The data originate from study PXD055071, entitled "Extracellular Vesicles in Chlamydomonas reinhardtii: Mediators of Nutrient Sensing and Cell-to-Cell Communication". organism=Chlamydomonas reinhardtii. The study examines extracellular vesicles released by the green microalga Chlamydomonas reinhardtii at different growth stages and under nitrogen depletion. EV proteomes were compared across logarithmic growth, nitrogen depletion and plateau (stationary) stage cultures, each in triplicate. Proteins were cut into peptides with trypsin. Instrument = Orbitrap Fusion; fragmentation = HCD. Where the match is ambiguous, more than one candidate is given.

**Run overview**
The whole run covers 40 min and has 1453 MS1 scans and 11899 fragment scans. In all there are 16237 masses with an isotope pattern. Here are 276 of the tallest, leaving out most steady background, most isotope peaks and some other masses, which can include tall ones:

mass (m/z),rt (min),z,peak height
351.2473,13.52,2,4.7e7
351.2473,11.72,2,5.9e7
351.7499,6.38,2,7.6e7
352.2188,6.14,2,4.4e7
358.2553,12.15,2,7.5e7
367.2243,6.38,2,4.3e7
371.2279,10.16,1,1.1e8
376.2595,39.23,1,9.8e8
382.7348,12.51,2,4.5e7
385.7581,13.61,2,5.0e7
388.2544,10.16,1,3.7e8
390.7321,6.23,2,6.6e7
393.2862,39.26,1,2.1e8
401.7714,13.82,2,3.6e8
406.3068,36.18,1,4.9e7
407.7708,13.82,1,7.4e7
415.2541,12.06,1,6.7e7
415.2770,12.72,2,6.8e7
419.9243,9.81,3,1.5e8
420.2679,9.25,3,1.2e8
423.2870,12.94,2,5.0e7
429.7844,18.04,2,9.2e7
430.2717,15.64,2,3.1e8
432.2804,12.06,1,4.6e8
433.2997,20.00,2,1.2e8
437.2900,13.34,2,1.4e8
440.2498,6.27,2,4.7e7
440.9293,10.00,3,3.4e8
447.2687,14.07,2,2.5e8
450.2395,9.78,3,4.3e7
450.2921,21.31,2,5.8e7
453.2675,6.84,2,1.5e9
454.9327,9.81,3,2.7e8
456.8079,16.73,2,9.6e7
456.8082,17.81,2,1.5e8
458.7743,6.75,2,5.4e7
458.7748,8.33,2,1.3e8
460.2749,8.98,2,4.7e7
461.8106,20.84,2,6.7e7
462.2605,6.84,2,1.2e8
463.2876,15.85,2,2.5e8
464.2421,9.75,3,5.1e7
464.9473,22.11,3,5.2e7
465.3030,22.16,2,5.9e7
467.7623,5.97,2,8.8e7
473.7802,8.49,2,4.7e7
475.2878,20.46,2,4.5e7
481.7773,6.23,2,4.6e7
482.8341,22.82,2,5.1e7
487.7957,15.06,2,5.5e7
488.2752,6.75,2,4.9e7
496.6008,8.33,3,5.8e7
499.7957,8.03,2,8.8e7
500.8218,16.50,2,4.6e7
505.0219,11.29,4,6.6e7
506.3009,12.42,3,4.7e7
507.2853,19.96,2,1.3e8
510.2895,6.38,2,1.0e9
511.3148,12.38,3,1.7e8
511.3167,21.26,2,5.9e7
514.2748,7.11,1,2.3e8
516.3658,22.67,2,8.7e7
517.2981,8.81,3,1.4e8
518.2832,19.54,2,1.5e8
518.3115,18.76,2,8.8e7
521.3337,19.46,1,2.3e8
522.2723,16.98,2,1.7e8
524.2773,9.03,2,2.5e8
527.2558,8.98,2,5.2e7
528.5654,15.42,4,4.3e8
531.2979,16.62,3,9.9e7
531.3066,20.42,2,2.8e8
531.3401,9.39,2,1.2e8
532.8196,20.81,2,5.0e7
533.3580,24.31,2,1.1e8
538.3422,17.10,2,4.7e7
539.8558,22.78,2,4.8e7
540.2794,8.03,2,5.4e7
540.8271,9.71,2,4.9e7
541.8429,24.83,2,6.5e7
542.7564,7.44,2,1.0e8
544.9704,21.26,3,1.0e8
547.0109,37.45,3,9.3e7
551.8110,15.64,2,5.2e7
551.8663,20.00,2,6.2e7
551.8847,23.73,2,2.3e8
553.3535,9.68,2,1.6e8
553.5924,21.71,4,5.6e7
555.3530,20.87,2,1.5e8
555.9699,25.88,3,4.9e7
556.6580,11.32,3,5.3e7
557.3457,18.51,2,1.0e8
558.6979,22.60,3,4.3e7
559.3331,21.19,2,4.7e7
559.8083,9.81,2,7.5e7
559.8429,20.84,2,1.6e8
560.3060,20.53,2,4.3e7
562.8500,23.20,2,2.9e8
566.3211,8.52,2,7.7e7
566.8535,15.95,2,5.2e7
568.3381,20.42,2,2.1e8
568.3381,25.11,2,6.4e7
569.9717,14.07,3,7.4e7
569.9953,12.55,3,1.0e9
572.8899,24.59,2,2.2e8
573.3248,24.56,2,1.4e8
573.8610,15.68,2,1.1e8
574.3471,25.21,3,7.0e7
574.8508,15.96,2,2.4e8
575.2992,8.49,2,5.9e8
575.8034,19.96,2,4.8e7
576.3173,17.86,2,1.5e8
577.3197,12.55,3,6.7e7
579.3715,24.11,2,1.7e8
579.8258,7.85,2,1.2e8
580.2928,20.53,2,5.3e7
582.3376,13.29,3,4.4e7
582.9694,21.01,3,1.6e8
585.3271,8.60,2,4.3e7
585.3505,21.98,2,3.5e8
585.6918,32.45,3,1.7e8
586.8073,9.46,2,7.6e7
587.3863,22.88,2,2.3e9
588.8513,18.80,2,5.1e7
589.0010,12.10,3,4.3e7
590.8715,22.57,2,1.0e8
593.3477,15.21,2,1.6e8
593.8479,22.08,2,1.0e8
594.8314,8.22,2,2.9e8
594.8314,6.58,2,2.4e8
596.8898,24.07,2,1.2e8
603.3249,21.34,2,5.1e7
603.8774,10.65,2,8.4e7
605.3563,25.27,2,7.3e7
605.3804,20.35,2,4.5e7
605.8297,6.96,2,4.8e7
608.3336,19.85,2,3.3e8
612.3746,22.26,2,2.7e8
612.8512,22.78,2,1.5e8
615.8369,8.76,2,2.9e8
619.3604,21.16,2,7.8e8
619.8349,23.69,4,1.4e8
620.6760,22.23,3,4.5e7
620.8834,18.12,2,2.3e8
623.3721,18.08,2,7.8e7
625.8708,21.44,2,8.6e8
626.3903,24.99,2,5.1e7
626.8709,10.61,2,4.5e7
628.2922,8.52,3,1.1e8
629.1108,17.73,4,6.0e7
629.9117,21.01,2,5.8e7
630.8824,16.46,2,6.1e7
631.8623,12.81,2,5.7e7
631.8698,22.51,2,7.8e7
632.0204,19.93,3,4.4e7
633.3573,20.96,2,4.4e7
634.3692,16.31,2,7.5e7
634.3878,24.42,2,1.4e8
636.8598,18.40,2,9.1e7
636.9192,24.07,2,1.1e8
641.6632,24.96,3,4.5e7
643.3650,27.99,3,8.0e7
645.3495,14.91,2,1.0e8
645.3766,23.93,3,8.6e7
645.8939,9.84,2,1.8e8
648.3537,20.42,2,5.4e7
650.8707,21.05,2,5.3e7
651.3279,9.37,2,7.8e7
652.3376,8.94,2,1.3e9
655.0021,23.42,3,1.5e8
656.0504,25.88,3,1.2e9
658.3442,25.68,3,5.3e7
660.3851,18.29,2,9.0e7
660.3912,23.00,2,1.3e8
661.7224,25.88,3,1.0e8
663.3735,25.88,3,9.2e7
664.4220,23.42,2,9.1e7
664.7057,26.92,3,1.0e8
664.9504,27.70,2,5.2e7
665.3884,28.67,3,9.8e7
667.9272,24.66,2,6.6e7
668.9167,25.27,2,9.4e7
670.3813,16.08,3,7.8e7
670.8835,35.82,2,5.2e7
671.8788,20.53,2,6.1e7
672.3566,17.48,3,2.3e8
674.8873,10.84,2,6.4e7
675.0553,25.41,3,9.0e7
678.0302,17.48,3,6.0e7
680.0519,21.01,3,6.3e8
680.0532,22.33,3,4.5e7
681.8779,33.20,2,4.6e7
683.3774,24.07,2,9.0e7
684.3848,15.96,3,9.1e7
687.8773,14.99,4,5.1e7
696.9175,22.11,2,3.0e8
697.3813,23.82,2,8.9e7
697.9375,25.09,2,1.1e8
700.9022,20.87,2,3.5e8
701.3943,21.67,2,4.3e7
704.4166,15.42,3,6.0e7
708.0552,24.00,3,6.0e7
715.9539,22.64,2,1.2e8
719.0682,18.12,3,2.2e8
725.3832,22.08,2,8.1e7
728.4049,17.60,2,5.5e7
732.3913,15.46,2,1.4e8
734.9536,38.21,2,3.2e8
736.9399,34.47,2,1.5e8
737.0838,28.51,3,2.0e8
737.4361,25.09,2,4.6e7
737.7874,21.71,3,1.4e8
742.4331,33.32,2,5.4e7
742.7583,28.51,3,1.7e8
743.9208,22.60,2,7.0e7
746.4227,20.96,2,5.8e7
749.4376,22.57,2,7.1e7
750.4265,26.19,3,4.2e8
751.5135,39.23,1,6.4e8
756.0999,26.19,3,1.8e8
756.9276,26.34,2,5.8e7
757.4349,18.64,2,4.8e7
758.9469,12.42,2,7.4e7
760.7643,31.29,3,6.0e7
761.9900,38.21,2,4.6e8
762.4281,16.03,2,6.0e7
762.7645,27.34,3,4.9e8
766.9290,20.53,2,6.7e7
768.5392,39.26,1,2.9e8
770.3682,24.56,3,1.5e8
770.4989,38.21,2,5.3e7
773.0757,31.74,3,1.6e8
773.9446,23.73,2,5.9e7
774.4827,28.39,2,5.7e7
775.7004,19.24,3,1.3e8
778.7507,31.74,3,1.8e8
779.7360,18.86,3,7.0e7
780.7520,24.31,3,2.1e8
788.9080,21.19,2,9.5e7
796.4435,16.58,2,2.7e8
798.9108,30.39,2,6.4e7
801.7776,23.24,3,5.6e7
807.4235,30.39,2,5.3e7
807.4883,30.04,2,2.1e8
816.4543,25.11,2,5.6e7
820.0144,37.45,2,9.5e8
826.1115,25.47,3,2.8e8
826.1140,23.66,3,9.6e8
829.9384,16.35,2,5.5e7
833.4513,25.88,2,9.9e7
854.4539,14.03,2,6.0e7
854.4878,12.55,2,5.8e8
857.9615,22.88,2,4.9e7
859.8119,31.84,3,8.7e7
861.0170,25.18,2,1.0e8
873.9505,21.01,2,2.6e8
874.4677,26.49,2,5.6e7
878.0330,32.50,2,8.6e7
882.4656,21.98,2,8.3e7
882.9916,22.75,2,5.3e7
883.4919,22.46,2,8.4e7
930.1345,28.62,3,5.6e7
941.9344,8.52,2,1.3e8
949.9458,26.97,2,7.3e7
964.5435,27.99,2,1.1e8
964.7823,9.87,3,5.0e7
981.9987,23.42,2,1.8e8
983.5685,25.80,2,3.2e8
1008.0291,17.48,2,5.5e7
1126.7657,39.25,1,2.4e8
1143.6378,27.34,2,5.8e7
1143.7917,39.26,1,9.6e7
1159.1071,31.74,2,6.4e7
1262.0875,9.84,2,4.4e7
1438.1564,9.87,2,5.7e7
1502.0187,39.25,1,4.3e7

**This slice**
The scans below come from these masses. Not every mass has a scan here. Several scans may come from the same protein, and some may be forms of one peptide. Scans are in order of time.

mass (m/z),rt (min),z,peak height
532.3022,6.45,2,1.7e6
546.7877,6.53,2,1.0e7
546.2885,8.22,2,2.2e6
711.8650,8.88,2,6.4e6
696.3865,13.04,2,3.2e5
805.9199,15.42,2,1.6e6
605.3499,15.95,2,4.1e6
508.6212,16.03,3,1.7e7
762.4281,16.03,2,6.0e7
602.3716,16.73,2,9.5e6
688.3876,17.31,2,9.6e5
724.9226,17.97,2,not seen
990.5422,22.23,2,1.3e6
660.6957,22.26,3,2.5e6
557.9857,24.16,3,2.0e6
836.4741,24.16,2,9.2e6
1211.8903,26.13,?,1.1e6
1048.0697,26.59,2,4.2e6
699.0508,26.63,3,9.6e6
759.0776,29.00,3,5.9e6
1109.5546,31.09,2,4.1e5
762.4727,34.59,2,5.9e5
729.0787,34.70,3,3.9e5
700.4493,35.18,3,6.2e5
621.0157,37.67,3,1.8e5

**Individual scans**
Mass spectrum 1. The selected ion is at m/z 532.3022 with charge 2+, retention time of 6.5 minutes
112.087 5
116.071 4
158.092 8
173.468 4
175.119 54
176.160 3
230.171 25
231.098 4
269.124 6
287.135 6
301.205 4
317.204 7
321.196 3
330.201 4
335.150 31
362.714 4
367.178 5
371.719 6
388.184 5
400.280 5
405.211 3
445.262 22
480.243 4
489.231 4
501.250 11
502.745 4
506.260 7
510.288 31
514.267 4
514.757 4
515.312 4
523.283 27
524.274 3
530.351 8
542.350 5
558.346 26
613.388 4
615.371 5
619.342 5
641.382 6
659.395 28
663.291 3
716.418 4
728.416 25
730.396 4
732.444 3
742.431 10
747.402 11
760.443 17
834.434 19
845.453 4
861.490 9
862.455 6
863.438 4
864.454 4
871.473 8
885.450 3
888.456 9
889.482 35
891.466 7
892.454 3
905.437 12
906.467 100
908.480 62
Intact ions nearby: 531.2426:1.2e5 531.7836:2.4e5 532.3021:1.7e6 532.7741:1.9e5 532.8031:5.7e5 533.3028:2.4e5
Candidate sequences:
1. (+229.16)-SQITTER [99%]
Peaks accounted for: y(1) +R = 175.119, y(3) +TE = 405.211, y(4) +T = 506.260, y(5) +I = 619.342, y(6) +Q = 747.402, b(1) +(+229.16)-S = 317.204, b(2) +Q = 445.262, b(3) +I = 558.346, b(4) +T = 659.395, b(5) +T = 760.443, b(6) +E = 889.482, y(1)-NH3 = 158.092, y(2)-NH3 = 287.135, y(3)-NH3 = 388.184, y(4)-NH3 = 489.231, b(4)-H2O = 641.382, b(5)-H2O = 742.431, b(6)-H2O = 871.473, a(3) = 530.351, a(5) = 732.444, a(6) = 861.490, imm. R-NH3 = 112.087, tag ion = 230.171

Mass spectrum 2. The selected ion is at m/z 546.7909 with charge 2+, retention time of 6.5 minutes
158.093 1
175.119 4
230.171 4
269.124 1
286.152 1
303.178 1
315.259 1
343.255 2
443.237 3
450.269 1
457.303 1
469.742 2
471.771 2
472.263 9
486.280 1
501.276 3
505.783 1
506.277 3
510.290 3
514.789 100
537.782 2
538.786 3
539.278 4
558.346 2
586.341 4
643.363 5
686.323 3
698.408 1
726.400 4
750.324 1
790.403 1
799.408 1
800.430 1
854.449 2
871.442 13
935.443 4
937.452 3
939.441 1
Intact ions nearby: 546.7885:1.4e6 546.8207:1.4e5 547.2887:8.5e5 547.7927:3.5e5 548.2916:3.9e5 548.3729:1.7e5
Candidate sequences:
1. (+229.16)-LNEGM(+15.99)QR [90%]
Peaks accounted for: y(1) +R = 175.119, y(2) +Q = 303.178, y(6) = 750.324, b(1) +(+229.16)-L = 343.255, b(2) +N = 457.303, b(3) +E = 586.341, b(4) +G = 643.363, b(5) +M(+15.99) = 790.403, y(1)-NH3 = 158.093, y(2)-NH3 = 286.152, y(4)-CH4SO = 443.237, y(6)-CH4SO = 686.323, b(5)-CH4SO = 726.400, a(1) = 315.259, a(3) = 558.346, prec-CH4SO++ = 514.789, prec-H2O++ = 537.782, tag ion = 230.171

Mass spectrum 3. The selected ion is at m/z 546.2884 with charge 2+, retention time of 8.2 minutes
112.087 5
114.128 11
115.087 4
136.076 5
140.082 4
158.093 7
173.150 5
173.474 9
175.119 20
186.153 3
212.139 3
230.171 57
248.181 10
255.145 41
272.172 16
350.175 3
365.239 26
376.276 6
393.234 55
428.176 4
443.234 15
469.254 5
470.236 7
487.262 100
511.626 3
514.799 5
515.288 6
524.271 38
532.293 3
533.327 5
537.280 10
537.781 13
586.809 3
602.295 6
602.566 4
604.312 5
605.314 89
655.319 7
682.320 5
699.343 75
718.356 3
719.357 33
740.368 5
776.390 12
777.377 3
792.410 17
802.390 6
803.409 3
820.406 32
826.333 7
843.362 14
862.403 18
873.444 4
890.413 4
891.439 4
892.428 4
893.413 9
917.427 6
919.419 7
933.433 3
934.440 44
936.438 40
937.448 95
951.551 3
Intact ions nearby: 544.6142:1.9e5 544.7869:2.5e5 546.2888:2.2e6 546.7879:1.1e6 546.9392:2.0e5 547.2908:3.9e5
Candidate sequences:
1. (+229.16)-YPDNTPR [99%]
Peaks accounted for: y(1) +R = 175.119, y(2) +P = 272.172, y(4) +NT = 487.262, y(5) +D = 602.295, y(6) +P = 699.343, y(6)++ = 350.175, b(1) +(+229.16)-Y = 393.234, b(3) +PD = 605.314, b(4) +N = 719.357, b(5) +T = 820.406, y(1)-NH3 = 158.093, y(2)-NH3 = 255.145, y(4)-H2O = 469.254, y(4)-NH3 = 470.236, y(6)-NH3 = 682.320, b(5)-H2O = 802.390, a(1) = 365.239, a(5) = 792.410, prec-H2O++ = 537.280, int. PDNT = 428.176, imm. R-NH3 = 112.087, imm. Y = 136.076, tag ion = 230.171, prec-H2O++ 13C = 537.781

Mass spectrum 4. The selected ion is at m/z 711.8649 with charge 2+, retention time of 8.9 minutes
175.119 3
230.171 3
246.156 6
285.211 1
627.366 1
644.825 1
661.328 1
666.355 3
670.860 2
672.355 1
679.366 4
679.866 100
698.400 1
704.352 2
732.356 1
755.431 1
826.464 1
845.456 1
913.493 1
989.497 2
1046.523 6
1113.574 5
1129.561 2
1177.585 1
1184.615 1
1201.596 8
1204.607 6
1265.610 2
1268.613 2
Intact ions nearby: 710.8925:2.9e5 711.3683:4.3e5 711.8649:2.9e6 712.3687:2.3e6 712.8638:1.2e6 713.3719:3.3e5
Candidate sequences:
1. (+229.16)-M(+15.99)GGSLAGASAEAR [90%]
Peaks accounted for: y(1) +R = 175.119, y(2) +A = 246.156, y(7) = 661.328, y(8) +A = 732.356, y(9) +L = 845.456, y(11) +GS = 989.497, y(12) +G = 1046.523, b(11) = 1177.585, b(5)-CH4SO = 627.366, b(6)-CH4SO = 698.400, b(8)-CH4SO = 826.464, b(9)-CH4SO = 913.493, b(11)-CH4SO = 1113.574, b(12)-CH4SO = 1184.615, prec-CH4SO++ = 679.866, tag ion = 230.171

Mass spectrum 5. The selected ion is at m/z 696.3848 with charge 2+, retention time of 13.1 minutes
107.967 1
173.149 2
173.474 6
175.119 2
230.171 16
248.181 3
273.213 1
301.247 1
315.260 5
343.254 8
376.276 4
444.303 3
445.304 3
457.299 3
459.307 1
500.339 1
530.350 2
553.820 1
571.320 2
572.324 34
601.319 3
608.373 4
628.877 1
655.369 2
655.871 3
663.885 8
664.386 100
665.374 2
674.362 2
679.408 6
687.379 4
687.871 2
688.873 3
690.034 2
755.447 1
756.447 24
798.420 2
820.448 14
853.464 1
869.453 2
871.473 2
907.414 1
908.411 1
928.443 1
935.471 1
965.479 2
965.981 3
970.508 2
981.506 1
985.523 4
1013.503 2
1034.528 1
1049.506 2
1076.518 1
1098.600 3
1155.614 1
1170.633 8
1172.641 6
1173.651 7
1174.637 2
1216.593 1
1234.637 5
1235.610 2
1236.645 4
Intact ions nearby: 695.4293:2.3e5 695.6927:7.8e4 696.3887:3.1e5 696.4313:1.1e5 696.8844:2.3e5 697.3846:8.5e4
Candidate sequences:
1. (+229.16)-LNDPEAM(+15.99)K(+229.16) [99%]
Peaks accounted for: y(1) +K(+229.16) = 376.276, y(5) = 820.448, y(6) +D = 935.471, y(7) +N = 1049.506, b(1) +(+229.16)-L = 343.254, b(2) +N = 457.299, b(3) +D = 572.324, b(5) +PE = 798.420, b(6) +A = 869.453, y(3)-CH4SO = 530.350, y(5)-CH4SO = 756.447, y(6)-CH4SO = 871.473, a(1) = 315.260, prec-CH4SO++ = 664.386, prec-H2O++ = 687.379, prec-NH3++ = 687.871, tag ion = 230.171

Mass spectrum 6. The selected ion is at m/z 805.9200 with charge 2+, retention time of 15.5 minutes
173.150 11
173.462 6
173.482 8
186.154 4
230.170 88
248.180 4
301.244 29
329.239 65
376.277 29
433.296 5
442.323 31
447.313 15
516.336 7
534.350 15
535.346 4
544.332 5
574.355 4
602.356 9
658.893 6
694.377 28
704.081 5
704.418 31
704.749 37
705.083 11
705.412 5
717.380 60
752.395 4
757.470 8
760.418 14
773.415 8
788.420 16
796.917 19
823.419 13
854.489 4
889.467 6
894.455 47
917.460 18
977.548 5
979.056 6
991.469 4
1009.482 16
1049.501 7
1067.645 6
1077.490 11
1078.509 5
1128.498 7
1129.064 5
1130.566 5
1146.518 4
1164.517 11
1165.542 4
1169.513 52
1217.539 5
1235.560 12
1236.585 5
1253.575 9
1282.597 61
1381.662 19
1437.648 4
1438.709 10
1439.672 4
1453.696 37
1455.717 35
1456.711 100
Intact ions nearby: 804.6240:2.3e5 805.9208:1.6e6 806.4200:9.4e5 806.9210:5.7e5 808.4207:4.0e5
Candidate sequences:
1. (+229.16)-VIC(+57.02)DAEC(+57.02)SAK(+229.16) [99%]
Peaks accounted for: y(1) +K(+229.16) = 376.277, y(2) +A = 447.313, y(3) +S = 534.350, y(4) +C(+57.02) = 694.377, y(5) +E = 823.419, y(6) +A = 894.455, y(7) +D = 1009.482, y(8) +C(+57.02) = 1169.513, y(9) +I = 1282.597, b(1) +(+229.16)-V = 329.239, b(2) +I = 442.323, b(3) +C(+57.02) = 602.356, b(4) +D = 717.380, b(5) +A = 788.420, b(6) +E = 917.460, b(7) +C(+57.02) = 1077.490, b(8) +S = 1164.517, b(9) +A = 1235.560, y(3)-H2O = 516.336, y(7)-H2O = 991.469, b(8)-H2O = 1146.518, b(9)-H2O = 1217.539, a(1) = 301.244, a(3) = 574.355, a(5) = 760.418, a(6) = 889.467, a(7) = 1049.501, prec-H2O++ = 796.917, tag ion = 230.170

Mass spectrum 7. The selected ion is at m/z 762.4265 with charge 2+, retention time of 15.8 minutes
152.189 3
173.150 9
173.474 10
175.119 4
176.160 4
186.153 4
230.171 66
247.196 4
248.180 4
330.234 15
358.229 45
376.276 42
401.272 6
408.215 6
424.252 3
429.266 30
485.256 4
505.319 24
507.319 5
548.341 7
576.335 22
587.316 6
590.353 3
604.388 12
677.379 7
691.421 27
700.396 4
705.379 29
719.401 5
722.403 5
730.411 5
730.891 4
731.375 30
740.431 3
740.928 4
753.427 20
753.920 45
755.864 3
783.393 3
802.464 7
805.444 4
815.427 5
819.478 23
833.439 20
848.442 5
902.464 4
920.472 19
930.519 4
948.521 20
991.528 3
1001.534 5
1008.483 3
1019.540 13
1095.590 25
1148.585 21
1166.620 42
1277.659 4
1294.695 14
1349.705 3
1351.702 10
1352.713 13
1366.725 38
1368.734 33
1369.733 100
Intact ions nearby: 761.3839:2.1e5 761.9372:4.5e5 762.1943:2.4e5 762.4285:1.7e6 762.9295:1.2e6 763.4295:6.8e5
Candidate sequences:
1. (+229.16)-QAFEQSVEK(+229.16) [99%]
Peaks accounted for: y(1) +K(+229.16) = 376.276, y(2) +E = 505.319, y(3) +V = 604.388, y(4) +S = 691.421, y(5) +Q = 819.478, y(6) +E = 948.521, y(7) +F = 1095.590, y(8) +A = 1166.620, b(1) +(+229.16)-Q = 358.229, b(2) +A = 429.266, b(3) +F = 576.335, b(4) +E = 705.379, b(5) +Q = 833.439, b(6) +S = 920.472, b(7) +V = 1019.540, b(8) +E = 1148.585, y(6)-H2O = 930.519, b(5)-H2O = 815.427, b(6)-H2O = 902.464, b(7)-H2O = 1001.534, a(1) = 330.234, a(2) = 401.272, a(3) = 548.341, a(4) = 677.379, a(5) = 805.444, prec-H2O++ = 753.427, prec-NH3++ = 753.920, tag ion = 230.171

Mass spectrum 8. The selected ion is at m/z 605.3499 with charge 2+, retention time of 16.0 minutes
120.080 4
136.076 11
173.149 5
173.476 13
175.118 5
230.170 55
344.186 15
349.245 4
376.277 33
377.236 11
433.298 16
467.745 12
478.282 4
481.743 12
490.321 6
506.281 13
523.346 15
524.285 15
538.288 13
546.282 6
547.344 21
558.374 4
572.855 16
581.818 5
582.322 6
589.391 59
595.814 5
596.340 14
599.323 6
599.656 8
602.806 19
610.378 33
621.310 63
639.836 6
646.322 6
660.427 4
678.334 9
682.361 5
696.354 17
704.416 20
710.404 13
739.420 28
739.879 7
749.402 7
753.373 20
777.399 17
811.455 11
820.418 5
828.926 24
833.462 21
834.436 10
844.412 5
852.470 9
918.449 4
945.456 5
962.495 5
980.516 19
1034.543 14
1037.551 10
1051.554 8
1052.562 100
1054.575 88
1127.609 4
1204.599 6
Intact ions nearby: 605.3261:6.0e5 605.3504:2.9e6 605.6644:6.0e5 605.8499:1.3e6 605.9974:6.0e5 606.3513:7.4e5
Candidate sequences:
1. (+229.16)-FEDGVGK(+229.16) [99%]
Peaks accounted for: y(1) +K(+229.16) = 376.277, y(2) +G = 433.298, y(4) +GV = 589.391, y(5) +D = 704.416, y(6) +E = 833.462, b(1) +(+229.16)-F = 377.236, b(2) +E = 506.281, b(3) +D = 621.310, b(4) +G = 678.334, b(5) +V = 777.399, b(6) +G = 834.436, a(1) = 349.245, a(2) = 478.282, a(5) = 749.402, prec-H2O++ = 596.340, imm. F = 120.080, tag ion = 230.170

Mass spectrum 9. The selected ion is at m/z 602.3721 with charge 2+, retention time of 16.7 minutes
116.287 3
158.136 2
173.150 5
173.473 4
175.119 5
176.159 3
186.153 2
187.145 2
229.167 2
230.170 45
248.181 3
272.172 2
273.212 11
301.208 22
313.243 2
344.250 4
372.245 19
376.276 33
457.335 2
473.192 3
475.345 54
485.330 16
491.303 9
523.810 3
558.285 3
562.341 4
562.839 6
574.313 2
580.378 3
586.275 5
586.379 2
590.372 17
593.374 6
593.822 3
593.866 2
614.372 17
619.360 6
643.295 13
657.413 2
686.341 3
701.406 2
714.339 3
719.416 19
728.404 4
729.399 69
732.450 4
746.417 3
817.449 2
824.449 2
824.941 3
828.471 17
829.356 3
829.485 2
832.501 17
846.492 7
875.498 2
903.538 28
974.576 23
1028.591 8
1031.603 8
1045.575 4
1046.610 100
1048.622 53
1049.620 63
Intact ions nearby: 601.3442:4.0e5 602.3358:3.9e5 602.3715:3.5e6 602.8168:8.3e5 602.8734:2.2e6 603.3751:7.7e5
Candidate sequences:
1. (+229.16)-AALEDVK(+229.16) [99%]
Peaks accounted for: y(1) +K(+229.16) = 376.276, y(2) +V = 475.345, y(3) +D = 590.372, y(4) +E = 719.416, y(5) +L = 832.501, y(6) +A = 903.538, b(1) +(+229.16)-A = 301.208, b(2) +A = 372.245, b(3) +L = 485.330, b(4) +E = 614.372, b(5) +D = 729.399, b(6) +V = 828.471, y(4)-H2O = 701.406, a(1) = 273.212, a(2) = 344.250, a(3) = 457.335, a(4) = 586.379, tag ion = 230.170

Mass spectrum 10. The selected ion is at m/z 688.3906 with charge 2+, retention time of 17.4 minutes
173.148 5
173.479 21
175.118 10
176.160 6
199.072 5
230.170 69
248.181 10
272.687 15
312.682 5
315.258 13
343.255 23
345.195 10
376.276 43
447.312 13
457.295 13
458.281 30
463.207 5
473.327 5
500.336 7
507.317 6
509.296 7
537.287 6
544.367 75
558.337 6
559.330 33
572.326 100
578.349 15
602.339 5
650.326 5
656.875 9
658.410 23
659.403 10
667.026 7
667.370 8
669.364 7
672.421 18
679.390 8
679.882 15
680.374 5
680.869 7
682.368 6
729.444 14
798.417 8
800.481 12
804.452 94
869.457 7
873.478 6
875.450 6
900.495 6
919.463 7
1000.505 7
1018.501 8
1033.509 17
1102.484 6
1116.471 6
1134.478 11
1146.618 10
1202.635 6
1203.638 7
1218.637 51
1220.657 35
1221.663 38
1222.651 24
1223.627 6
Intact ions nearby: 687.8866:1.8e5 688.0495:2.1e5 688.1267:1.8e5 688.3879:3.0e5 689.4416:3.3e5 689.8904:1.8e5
Relative to scan 5, the neutral mass is about 15.99 Da lighter. Shared peaks include scan 5's b(1), b(2), b(3), b(5), b(6) and y(1). Moved by the same mass: scan 5's y(5) to 804.452, y(6) to 919.463, y(7) to 1033.509.
Candidate sequences:
1. (+229.16)-LNDPEAMK(+229.16) [99%]
Peaks accounted for: y(1) +K(+229.16) = 376.276, y(2) +M = 507.317, y(3) +A = 578.349, y(5) +PE = 804.452, y(6) +D = 919.463, y(7) +N = 1033.509, b(1) +(+229.16)-L = 343.255, b(2) +N = 457.295, b(3) +D = 572.326, b(4) +P = 669.364, b(5) +E = 798.417, b(6) +A = 869.457, b(7) +M = 1000.505, y(4)-H2O++ = 345.195, a(1) = 315.258, prec-H2O++ = 679.390, prec-NH3++ = 679.882, tag ion = 230.170

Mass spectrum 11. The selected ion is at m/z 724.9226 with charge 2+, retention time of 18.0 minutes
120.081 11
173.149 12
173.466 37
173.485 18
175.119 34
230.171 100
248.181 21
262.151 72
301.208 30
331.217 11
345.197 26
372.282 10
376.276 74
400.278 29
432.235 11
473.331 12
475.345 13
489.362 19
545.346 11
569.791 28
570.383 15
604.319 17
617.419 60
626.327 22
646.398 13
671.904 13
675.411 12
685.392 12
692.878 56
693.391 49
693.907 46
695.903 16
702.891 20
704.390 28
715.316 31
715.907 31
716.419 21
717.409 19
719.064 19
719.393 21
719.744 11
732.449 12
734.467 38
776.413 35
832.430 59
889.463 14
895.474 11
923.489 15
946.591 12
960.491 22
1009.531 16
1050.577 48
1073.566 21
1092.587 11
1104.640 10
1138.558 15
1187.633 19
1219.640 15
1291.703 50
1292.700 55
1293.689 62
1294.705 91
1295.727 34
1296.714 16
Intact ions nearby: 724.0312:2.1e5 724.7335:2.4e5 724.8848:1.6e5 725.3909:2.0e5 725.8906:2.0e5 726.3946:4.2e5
Candidate sequences:
1. (+229.16)-DSATLDGAIK(+229.16) [99%]
Peaks accounted for: y(1) +K(+229.16) = 376.276, y(2) +I = 489.362, y(4) +GA = 617.419, y(5) +D = 732.449, y(7) +TL = 946.591, y(9) +SA = 1104.640, b(1) +(+229.16)-D = 345.197, b(2) +S = 432.235, b(4) +AT = 604.319, b(5) +L = 717.409, b(6) +D = 832.430, b(7) +G = 889.463, b(8) +A = 960.491, b(9) +I = 1073.566, prec-H2O++ = 715.907, prec-NH3++ = 716.419, tag ion = 230.171

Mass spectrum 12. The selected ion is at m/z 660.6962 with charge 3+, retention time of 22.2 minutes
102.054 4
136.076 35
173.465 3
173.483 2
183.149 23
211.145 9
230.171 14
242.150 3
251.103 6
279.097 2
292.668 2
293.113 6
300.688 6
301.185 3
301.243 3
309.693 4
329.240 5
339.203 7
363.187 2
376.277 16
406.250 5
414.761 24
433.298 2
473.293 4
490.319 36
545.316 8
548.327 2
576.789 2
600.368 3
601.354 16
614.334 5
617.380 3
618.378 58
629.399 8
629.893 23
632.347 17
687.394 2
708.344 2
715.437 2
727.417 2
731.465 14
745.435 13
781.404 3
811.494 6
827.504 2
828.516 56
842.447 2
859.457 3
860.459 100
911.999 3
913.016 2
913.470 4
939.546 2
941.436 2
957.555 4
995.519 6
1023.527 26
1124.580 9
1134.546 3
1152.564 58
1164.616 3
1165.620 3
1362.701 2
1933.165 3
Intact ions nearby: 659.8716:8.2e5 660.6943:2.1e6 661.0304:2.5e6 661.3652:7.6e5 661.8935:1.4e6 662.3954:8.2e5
Candidate sequences:
1. (+229.16)-VSESLDYEPIQNK(+229.16) [99%]
Peaks accounted for: y(1) +K(+229.16) = 376.277, y(2) +N = 490.319, y(3) +Q = 618.378, y(3)++ = 309.693, y(4) +I = 731.465, y(5) +P = 828.516, y(5)++ = 414.761, y(6) +E = 957.555, b(1) +(+229.16)-V = 329.240, b(3) +SE = 545.316, b(4) +S = 632.347, b(5) +L = 745.435, b(6) +D = 860.459, b(7) +Y = 1023.527, b(8) +E = 1152.564, b(10) +PI = 1362.701, y(2)-NH3 = 473.293, y(3)-H2O = 600.368, y(3)-NH3 = 601.354, y(5)-NH3 = 811.494, y(5)-NH3++ = 406.250, y(6)-H2O = 939.546, b(4)-H2O = 614.334, b(5)-H2O = 727.417, b(6)-H2O = 842.447, b(8)-H2O = 1134.546, a(1) = 301.243, int. PI-CO = 183.149, int. PI = 211.145, int. IQ = 242.150, int. DY-CO = 251.103, int. DY = 279.097, int. YE = 293.113, int. PIQ = 339.203, imm. E = 102.054, imm. Y = 136.076, tag ion = 230.171

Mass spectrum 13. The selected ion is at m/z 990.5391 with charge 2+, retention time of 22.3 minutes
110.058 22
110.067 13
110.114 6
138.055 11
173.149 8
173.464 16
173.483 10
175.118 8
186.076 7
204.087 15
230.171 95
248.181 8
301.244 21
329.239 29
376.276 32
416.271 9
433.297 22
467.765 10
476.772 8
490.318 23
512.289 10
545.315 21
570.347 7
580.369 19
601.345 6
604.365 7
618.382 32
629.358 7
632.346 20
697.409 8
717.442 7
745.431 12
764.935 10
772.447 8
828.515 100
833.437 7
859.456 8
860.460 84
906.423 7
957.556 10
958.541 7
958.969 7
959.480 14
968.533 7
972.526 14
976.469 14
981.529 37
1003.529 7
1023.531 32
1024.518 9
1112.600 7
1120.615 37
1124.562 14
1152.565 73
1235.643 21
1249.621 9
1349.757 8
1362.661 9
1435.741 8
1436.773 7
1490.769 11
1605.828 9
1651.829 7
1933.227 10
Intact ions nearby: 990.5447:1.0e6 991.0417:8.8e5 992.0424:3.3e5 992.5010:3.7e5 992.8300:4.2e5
The same neutral mass as scan 12, in a different charge state and at about the same time. The peaks in common include that scan's b(6), b(7), b(8), y(1), y(2), y(3), y(5) and y(6).
Candidate sequences:
1. (+229.16)-VSESLDYEPIQNK(+229.16) [99%]
Peaks accounted for: y(1) +K(+229.16) = 376.276, y(2) +N = 490.318, y(3) +Q = 618.382, y(5) +PI = 828.515, y(6) +E = 957.556, y(7) +Y = 1120.615, y(8) +D = 1235.643, y(12) = 1651.829, b(1) +(+229.16)-V = 329.239, b(2) +S = 416.271, b(3) +E = 545.315, b(4) +S = 632.346, b(5) +L = 745.431, b(6) +D = 860.460, b(7) +Y = 1023.531, b(8) +E = 1152.565, b(9) +P = 1249.621, b(11) +IQ = 1490.769, y(3)-NH3 = 601.345, a(1) = 301.244, a(8) = 1124.562, prec-H2O++ = 981.529, tag ion = 230.171

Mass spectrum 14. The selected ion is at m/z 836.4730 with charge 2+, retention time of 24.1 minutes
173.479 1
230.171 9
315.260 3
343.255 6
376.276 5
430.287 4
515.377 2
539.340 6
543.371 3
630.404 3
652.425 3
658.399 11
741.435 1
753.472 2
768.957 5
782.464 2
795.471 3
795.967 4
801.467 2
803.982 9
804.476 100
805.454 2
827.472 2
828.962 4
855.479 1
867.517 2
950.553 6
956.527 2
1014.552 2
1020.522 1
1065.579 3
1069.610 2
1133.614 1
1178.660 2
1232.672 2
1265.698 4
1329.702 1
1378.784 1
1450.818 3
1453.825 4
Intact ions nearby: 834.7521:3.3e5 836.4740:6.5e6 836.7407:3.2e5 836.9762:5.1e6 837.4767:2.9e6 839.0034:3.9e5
Candidate sequences:
1. (+229.16)-LSIDM(+15.99)NTIYK(+229.16) [99%]
Peaks accounted for: y(1) +K(+229.16) = 376.276, y(2) +Y = 539.340, y(3) +I = 652.425, y(4) +T = 753.472, y(5) +N = 867.517, y(6) +M(+15.99) = 1014.552, y(9) +SID = 1329.702, b(1) +(+229.16)-L = 343.255, b(2) +S = 430.287, b(3) +I = 543.371, b(4) +D = 658.399, b(7) +M(+15.99)NT = 1020.522, b(8) +I = 1133.614, y(6)-CH4SO = 950.553, y(7)-CH4SO = 1065.579, y(8)-CH4SO = 1178.660, y(9)-CH4SO = 1265.698, b(5)-CH4SO = 741.435, b(6)-CH4SO = 855.479, b(7)-CH4SO = 956.527, b(8)-CH4SO = 1069.610, b(9)-CH4SO = 1232.672, a(1) = 315.260, a(3) = 515.377, a(4) = 630.404, prec-CH4SO++ = 804.476, prec-H2O++ = 827.472, tag ion = 230.171

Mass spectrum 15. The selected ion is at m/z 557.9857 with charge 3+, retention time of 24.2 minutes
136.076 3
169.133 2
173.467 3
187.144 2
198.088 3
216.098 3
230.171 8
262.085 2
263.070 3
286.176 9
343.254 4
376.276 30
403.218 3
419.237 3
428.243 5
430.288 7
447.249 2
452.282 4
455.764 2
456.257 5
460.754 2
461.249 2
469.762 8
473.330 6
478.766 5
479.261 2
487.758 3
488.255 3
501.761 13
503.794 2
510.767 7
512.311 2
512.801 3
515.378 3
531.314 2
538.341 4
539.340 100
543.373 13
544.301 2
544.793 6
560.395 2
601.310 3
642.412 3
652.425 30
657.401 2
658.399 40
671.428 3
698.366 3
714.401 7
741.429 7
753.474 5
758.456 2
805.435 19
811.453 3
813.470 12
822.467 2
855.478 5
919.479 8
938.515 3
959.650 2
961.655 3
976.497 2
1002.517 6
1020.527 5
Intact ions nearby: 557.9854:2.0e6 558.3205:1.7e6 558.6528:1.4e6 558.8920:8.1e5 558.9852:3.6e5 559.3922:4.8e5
The same neutral mass as scan 14, in a different charge state and at about the same time. Shared peaks include that scan's b(2), b(3), b(4), b(7), y(1), y(2), y(3) and y(4).
Candidate sequences:
1. (+229.16)-LSIDM(+15.99)NTIYK(+229.16) [99%]
Peaks accounted for: y(1) +K(+229.16) = 376.276, y(2) +Y = 539.340, y(3) +I = 652.425, y(4) +T = 753.474, b(1) +(+229.16)-L = 343.254, b(2) +S = 430.288, b(3) +I = 543.373, b(4) +D = 658.399, b(5) +M(+15.99) = 805.435, b(6) +N = 919.479, b(7) +T = 1020.527, b(6)-CH4SO = 855.478, b(7)-H2O = 1002.517, a(3) = 515.378, int. NT-H2O = 198.088, int. NT = 216.098, int. M(+15.99)N = 262.085, int. DM(+15.99) = 263.070, imm. Y = 136.076, tag ion = 230.171

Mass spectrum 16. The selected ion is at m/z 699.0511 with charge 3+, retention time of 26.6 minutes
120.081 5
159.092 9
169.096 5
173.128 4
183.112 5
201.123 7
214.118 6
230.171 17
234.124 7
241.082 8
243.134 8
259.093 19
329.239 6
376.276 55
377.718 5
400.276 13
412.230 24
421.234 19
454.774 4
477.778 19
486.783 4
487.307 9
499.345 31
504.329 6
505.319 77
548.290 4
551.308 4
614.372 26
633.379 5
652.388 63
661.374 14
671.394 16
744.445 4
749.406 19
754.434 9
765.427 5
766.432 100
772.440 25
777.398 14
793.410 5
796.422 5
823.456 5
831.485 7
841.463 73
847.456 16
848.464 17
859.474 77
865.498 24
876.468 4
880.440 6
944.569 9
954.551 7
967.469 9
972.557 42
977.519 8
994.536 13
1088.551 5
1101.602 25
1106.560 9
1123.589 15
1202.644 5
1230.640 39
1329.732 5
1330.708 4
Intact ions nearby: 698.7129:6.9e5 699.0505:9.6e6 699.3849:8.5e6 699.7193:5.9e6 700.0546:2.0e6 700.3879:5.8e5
Candidate sequences:
1. (+229.16)-VAVN(+0.98)GTSIEEVNFEK(+229.16) [99%]
Peaks accounted for: y(1) +K(+229.16) = 376.276, y(2) +E = 505.319, y(3) +F = 652.388, y(4) +N = 766.432, y(5) +V = 865.498, y(6) +E = 994.536, y(7) +E = 1123.589, b(1) +(+229.16)-V = 329.239, b(2) +A = 400.276, b(3) +V = 499.345, b(4) +N(+0.98) = 614.372, b(5) +G = 671.394, b(6) +T = 772.440, b(7) +S = 859.474, b(8) +I = 972.557, b(9) +E = 1101.602, b(10) +E = 1230.640, y(2)-H2O = 487.307, y(4)-NH3 = 749.406, y(6)-NH3 = 977.519, y(7)-NH3 = 1106.560, b(6)-H2O = 754.434, b(7)-H2O = 841.463, b(8)-H2O = 954.551, a(6) = 744.445, a(8) = 944.569, a(10) = 1202.644, int. SI-CO = 173.128, int. SI-H2O = 183.112, int. SI = 201.123, int. VN = 214.118, int. EE-H2O = 241.082, int. IE = 243.134, int. EE = 259.093, imm. F = 120.081, tag ion = 230.171

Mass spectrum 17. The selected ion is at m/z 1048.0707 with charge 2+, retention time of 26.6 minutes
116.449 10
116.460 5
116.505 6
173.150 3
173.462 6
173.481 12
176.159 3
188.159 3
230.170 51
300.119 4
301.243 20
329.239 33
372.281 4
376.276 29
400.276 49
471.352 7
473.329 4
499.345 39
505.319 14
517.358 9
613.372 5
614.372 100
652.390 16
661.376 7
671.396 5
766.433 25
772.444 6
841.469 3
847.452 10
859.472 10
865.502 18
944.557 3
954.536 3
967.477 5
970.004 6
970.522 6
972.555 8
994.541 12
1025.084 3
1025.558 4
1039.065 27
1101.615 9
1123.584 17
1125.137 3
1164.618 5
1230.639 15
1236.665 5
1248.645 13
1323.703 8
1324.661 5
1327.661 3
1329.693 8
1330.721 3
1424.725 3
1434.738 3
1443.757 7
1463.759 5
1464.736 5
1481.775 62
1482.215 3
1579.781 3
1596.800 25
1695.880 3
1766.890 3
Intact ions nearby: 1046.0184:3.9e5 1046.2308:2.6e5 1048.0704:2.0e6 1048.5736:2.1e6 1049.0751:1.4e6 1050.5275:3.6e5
The same neutral mass as scan 16, at another charge and at about the same time. Recurring here: scan 16's b(10), y(1), y(2), y(3), y(4), y(5), y(6) and y(7).
Candidate sequences:
1. (+229.16)-VAVN(+0.98)GTSIEEVNFEK(+229.16) [99%]
Peaks accounted for: y(1) +K(+229.16) = 376.276, y(2) +E = 505.319, y(3) +F = 652.390, y(4) +N = 766.433, y(5) +V = 865.502, y(6) +E = 994.541, y(7) +E = 1123.584, y(8) +I = 1236.665, y(9) +S = 1323.703, y(11) +GT = 1481.775, y(12) +N(+0.98) = 1596.800, y(13) +V = 1695.880, y(14) +A = 1766.890, b(1) +(+229.16)-V = 329.239, b(2) +A = 400.276, b(3) +V = 499.345, b(4) +N(+0.98) = 614.372, b(5) +G = 671.396, b(6) +T = 772.444, b(7) +S = 859.472, b(8) +I = 972.555, b(9) +E = 1101.615, b(10) +E = 1230.639, b(12) +VN = 1443.757, y(11)-H2O = 1463.759, y(11)-NH3 = 1464.736, y(12)-NH3 = 1579.781, b(7)-H2O = 841.469, b(8)-H2O = 954.536, a(1) = 301.243, a(2) = 372.281, a(3) = 471.352, a(8) = 944.557, prec-H2O++ = 1039.065, tag ion = 230.170

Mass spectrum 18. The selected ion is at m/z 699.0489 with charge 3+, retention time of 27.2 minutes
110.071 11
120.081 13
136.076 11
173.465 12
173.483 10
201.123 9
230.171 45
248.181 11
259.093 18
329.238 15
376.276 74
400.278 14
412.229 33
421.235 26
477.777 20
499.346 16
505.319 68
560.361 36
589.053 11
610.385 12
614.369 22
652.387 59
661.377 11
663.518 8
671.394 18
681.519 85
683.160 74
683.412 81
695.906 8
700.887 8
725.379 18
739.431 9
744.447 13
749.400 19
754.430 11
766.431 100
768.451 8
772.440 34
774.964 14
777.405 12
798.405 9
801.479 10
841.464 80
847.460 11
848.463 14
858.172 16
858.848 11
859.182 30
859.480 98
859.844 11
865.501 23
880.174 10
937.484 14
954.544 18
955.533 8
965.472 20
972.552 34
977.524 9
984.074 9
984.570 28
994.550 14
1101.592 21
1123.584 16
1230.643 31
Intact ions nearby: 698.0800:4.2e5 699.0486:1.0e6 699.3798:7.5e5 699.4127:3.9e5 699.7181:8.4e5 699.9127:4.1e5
The same neutral mass as scan 17, in a different charge state. Shared peaks include scan 17's b(10), y(1), y(2), y(3), y(4), y(5), y(6) and y(7).
Candidate sequences:
1. (+229.16)-VAVN(+0.98)GTSIEEVNFEK(+229.16) [99%]
Peaks accounted for: y(1) +K(+229.16) = 376.276, y(2) +E = 505.319, y(3) +F = 652.387, y(4) +N = 766.431, y(5) +V = 865.501, y(6) +E = 994.550, y(7) +E = 1123.584, b(1) +(+229.16)-V = 329.238, b(2) +A = 400.278, b(3) +V = 499.346, b(4) +N(+0.98) = 614.369, b(5) +G = 671.394, b(6) +T = 772.440, b(7) +S = 859.480, b(8) +I = 972.552, b(9) +E = 1101.592, b(10) +E = 1230.643, y(4)-NH3 = 749.400, y(5)-NH3 = 848.463, y(6)-NH3 = 977.524, b(6)-H2O = 754.430, b(7)-H2O = 841.464, b(8)-H2O = 954.544, b(8)-NH3 = 955.533, a(6) = 744.447, int. SI = 201.123, int. EE = 259.093, imm. F = 120.081, tag ion = 230.171

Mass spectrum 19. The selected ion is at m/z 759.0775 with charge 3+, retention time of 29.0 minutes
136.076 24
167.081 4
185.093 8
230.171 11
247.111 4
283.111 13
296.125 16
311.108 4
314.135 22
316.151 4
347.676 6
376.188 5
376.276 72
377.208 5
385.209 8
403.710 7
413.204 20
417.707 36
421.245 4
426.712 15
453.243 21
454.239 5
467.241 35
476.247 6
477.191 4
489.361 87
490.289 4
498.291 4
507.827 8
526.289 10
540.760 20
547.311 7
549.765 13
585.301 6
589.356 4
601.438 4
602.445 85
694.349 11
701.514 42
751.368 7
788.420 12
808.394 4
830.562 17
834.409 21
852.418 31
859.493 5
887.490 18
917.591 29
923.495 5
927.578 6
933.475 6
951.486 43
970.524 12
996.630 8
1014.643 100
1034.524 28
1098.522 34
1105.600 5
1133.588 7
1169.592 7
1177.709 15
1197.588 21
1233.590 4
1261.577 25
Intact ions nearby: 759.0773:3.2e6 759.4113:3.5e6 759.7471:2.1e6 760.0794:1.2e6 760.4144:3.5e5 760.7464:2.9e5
Candidate sequences:
1. (+229.16)-M(+31.99)LGMGTVM(+15.99)YPSEVLIK(+229.16) [55%]
2. (+229.16)-MLGM(+31.99)GTVM(+15.99)YPSEVLIK(+229.16) [30%]
Fragments explained for the first candidate: y(1) +K(+229.16) = 376.276, y(2) +I = 489.361, y(3) +L = 602.445, y(4) +V = 701.514, y(5) +E = 830.562, y(6) +S = 917.591, y(7) +P = 1014.643, y(7)++ = 507.827, y(8) +Y = 1177.709, y(8)++ = 589.356, b(4) = 694.349, b(5) +G = 751.368, b(6) +T = 852.418, b(7) +V = 951.486, b(8) +M(+15.99) = 1098.522, b(9) +Y = 1261.577, y(7)-H2O = 996.630, b(6)-H2O = 834.409, b(7)-H2O = 933.475, b(8)-CH4SO = 1034.524, b(9)-CH4SO = 1197.588, a(7) = 923.495, a(9) = 1233.590, int. PS-H2O = 167.081, int. PS = 185.093, int. VM(+15.99) = 247.111, int. M(+15.99)Y-CO = 283.111, int. PSE-H2O = 296.125, int. M(+15.99)Y = 311.108, int. PSE = 314.135, int. SEV = 316.151, int. PSEV = 413.204, int. PSEVL = 526.289, imm. Y = 136.076, tag ion = 230.171

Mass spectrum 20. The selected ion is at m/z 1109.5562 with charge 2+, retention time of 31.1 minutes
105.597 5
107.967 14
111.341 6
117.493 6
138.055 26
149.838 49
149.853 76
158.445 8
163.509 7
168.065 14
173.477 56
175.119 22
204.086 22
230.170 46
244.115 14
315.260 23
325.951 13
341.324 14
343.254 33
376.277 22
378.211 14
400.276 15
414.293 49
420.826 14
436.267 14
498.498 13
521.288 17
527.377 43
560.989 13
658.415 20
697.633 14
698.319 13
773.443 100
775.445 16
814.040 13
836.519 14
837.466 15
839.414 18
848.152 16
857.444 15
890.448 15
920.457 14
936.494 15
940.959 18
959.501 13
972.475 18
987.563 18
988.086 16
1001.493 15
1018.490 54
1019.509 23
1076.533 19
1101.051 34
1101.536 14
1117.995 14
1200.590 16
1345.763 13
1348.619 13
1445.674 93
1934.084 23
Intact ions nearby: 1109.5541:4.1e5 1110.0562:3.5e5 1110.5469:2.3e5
Candidate sequences:
1. (+229.16)-LAIMDPASGDQPLFNEDR [99%]
Peaks accounted for: y(1) +R = 175.119, y(7) = 890.448, y(8) +Q = 1018.490, y(12) = 1348.619, y(13) +P = 1445.674, b(1) +(+229.16)-L = 343.254, b(2) +A = 414.293, b(3) +I = 527.377, b(4) +M = 658.415, b(5) +D = 773.443, a(1) = 315.260, prec-NH3++ = 1101.051, tag ion = 230.170

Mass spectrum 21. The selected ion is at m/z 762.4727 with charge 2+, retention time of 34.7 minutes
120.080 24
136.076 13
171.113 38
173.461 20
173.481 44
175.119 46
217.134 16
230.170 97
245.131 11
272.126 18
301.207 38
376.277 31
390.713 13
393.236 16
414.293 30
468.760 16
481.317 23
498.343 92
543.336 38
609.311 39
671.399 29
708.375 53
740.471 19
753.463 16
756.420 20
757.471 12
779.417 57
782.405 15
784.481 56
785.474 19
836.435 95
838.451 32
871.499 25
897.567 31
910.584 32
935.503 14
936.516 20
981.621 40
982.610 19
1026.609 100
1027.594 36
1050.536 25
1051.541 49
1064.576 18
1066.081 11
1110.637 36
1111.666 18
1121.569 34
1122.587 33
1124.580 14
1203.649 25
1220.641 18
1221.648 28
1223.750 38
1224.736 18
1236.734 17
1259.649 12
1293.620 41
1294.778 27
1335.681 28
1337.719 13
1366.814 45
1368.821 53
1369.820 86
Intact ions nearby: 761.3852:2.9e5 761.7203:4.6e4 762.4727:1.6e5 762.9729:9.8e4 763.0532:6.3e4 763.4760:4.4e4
Candidate sequences:
1. (+229.16)-ALEAGILEPLLR [99%]
Peaks accounted for: y(1) +R = 175.119, y(4) +PLL = 498.343, y(6) +LE = 740.471, y(8) +GI = 910.584, y(9) +A = 981.621, y(10) +E = 1110.637, y(11) +L = 1223.750, b(1) +(+229.16)-A = 301.207, b(2) +L = 414.293, b(3) +E = 543.336, b(5) +AG = 671.399, b(6) +I = 784.481, b(7) +L = 897.567, b(8) +E = 1026.609, b(10) +PL = 1236.734, y(4)-NH3 = 481.317, prec-H2O++ = 753.463, tag ion = 230.170

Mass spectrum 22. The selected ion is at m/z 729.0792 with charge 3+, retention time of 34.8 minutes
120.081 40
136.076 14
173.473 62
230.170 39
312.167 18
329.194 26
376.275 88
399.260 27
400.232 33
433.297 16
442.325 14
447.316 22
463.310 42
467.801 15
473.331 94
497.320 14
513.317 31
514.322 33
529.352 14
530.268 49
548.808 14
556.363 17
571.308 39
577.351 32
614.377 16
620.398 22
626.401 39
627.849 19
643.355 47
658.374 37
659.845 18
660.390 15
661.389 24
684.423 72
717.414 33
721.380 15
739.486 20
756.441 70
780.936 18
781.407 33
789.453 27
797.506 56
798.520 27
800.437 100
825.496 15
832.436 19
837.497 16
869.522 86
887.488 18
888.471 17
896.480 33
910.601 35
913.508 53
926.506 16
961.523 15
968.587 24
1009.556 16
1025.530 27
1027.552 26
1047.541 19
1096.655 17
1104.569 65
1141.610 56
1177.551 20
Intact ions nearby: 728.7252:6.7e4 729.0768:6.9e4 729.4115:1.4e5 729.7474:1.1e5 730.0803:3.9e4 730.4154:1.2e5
Candidate sequences:
1. (+229.16)-QGVFQEEGITQLLLAPGR [99%]
Peaks accounted for: y(3) +PGR = 329.194, y(4) +A = 400.232, y(5) +L = 513.317, y(6) +L = 626.401, y(7) +L = 739.486, y(9) +TQ = 968.587, b(3) +(+229.16)-QGV = 514.322, b(4) +F = 661.389, b(5) +Q = 789.453, b(7) +EE = 1047.541, b(8) +G = 1104.569, y(3)-NH3 = 312.167, imm. F = 120.081, tag ion = 230.170

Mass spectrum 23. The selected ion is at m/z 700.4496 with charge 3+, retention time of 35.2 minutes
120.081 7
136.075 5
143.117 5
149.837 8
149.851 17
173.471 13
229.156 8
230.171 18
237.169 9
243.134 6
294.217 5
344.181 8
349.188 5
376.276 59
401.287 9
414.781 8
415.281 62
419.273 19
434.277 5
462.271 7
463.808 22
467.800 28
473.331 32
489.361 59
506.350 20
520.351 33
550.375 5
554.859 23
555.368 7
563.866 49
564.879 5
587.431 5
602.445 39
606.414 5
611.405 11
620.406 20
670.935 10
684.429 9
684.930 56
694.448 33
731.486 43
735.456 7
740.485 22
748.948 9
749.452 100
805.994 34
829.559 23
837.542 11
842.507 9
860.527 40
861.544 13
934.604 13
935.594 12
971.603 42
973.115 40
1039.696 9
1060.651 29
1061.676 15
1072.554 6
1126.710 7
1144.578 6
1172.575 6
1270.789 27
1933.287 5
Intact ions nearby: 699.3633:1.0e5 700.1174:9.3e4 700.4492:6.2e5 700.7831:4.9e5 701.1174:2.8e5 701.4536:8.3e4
Candidate sequences:
1. (+229.16)-K(+229.16)LEPLSLEELLK(+229.16) [99%]
Peaks accounted for: y(1) +K(+229.16) = 376.276, y(2) +L = 489.361, y(3) +L = 602.445, y(4) +E = 731.486, y(5) +E = 860.527, y(7) +SL = 1060.651, y(9) +PL = 1270.789, b(1) +(+229.16)-K(+229.16) = 587.431, b(1)++ = 294.217, b(3) +LE = 829.559, b(3)++ = 415.281, b(4)++ +P = 463.808, b(5) +L = 1039.696, b(5)++ = 520.351, b(6)++ +S = 563.866, b(7)++ +L = 620.406, b(8)++ +E = 684.930, b(9)++ +E = 749.452, b(10)++ +L = 805.994, b(6)-H2O++ = 554.859, b(7)-H2O++ = 611.405, prec-H2O+++ = 694.448, int. LE = 243.134, tag ion = 230.171

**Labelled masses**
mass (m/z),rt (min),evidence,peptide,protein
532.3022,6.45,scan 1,(+229.16)-SQITTER,5-oxoprolinase (A0A2K3DJF9)
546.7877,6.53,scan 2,(+229.16)-LNEGM(+15.99)QR,PMA2
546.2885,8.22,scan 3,(+229.16)-YPDNTPR,Asparagine synthetase [glutamine-hydrolyzing] (A8JG07)
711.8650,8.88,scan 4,(+229.16)-M(+15.99)GGSLAGASAEAR,Dynamin-related GTPase (A0A2K3E0G2)
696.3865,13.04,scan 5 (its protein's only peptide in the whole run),(+229.16)-LNDPEAM(+15.99)K(+229.16),Uncharacterized protein (A0A2K3CNA5) (rests on one peptide)
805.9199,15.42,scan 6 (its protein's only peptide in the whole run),(+229.16)-VIC(+57.02)DAEC(+57.02)SAK(+229.16),peptidylprolyl isomerase (A8IW09) (rests on one peptide)
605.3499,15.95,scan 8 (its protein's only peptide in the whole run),(+229.16)-FEDGVGK(+229.16),Amt1;7b (rests on one peptide)
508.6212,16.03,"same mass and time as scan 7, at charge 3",(+229.16)-QAFEQSVEK(+229.16),Asparagine synthetase [glutamine-hydrolyzing] (A8JG07)
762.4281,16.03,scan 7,(+229.16)-QAFEQSVEK(+229.16),Asparagine synthetase [glutamine-hydrolyzing] (A8JG07)
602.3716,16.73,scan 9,(+229.16)-AALEDVK(+229.16),Dynamin-related GTPase (A0A2K3E0G2)
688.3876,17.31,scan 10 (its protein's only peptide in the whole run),(+229.16)-LNDPEAMK(+229.16),Uncharacterized protein (A0A2K3CNA5) (rests on one peptide)
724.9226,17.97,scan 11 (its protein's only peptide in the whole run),(+229.16)-DSATLDGAIK(+229.16),Amine oxidase domain-containing protein (A0A2K3D5G7) (rests on one peptide)
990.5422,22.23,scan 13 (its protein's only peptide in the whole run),(+229.16)-VSESLDYEPIQNK(+229.16),Chloride channel protein (A0A2K3CQV9) (rests on one peptide)
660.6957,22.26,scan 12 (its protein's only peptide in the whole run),(+229.16)-VSESLDYEPIQNK(+229.16),Chloride channel protein (A0A2K3CQV9) (rests on one peptide)
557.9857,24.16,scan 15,(+229.16)-LSIDM(+15.99)NTIYK(+229.16),PMA2
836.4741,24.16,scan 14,(+229.16)-LSIDM(+15.99)NTIYK(+229.16),PMA2
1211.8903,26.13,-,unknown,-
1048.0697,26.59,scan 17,(+229.16)-VAVN(+0.98)GTSIEEVNFEK(+229.16),PMA2
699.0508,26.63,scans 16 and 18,(+229.16)-VAVN(+0.98)GTSIEEVNFEK(+229.16),PMA2
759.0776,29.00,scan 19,(+229.16)-M(+31.99)LGMGTVM(+15.99)YPSEVLIK(+229.16) (site uncertain),PMA2
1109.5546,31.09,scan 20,(+229.16)-LAIMDPASGDQPLFNEDR,Asparagine synthetase [glutamine-hydrolyzing] (A8JG07)
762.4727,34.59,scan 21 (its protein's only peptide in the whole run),(+229.16)-ALEAGILEPLLR,Uncharacterized protein (A8IDF2) (rests on one peptide)
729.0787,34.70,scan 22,(+229.16)-QGVFQEEGITQLLLAPGR,5-oxoprolinase (A0A2K3DJF9)
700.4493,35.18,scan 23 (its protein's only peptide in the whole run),(+229.16)-K(+229.16)LEPLSLEELLK(+229.16),DEAD-box ATP-dependent RNA helicase 21 (A0A2K3D159) (rests on one peptide)
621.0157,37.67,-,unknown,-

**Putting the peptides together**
- Scans 1 and 22: 2 peptides of 5-oxoprolinase (CHLRE_07g325748v5, A0A2K3DJF9). These scans cover residues 617-623 and 1018-1035 of its 1441 residues.
- Scans 2, 14, 15, 16, 17, 18 and 19: 4 peptides of Plasma membrane ATPase (PMA2, Q93Z22). These scans cover residues 9-23, 357-366, 540-555 and 1056-1062 of its 1081 residues.
- Scans 3, 7 and 20: 3 peptides of Asparagine synthetase [glutamine-hydrolyzing] (CHLRE_01g004300v5, A8JG07). These scans cover residues 51-68, 222-230 and 492-498 of its 578 residues.
- Scans 4 and 9: 2 peptides of Dynamin-related GTPase (CHLRE_02g079550v5, A0A2K3E0G2). These scans cover residues 577-589 and 667-673 of its 868 residues.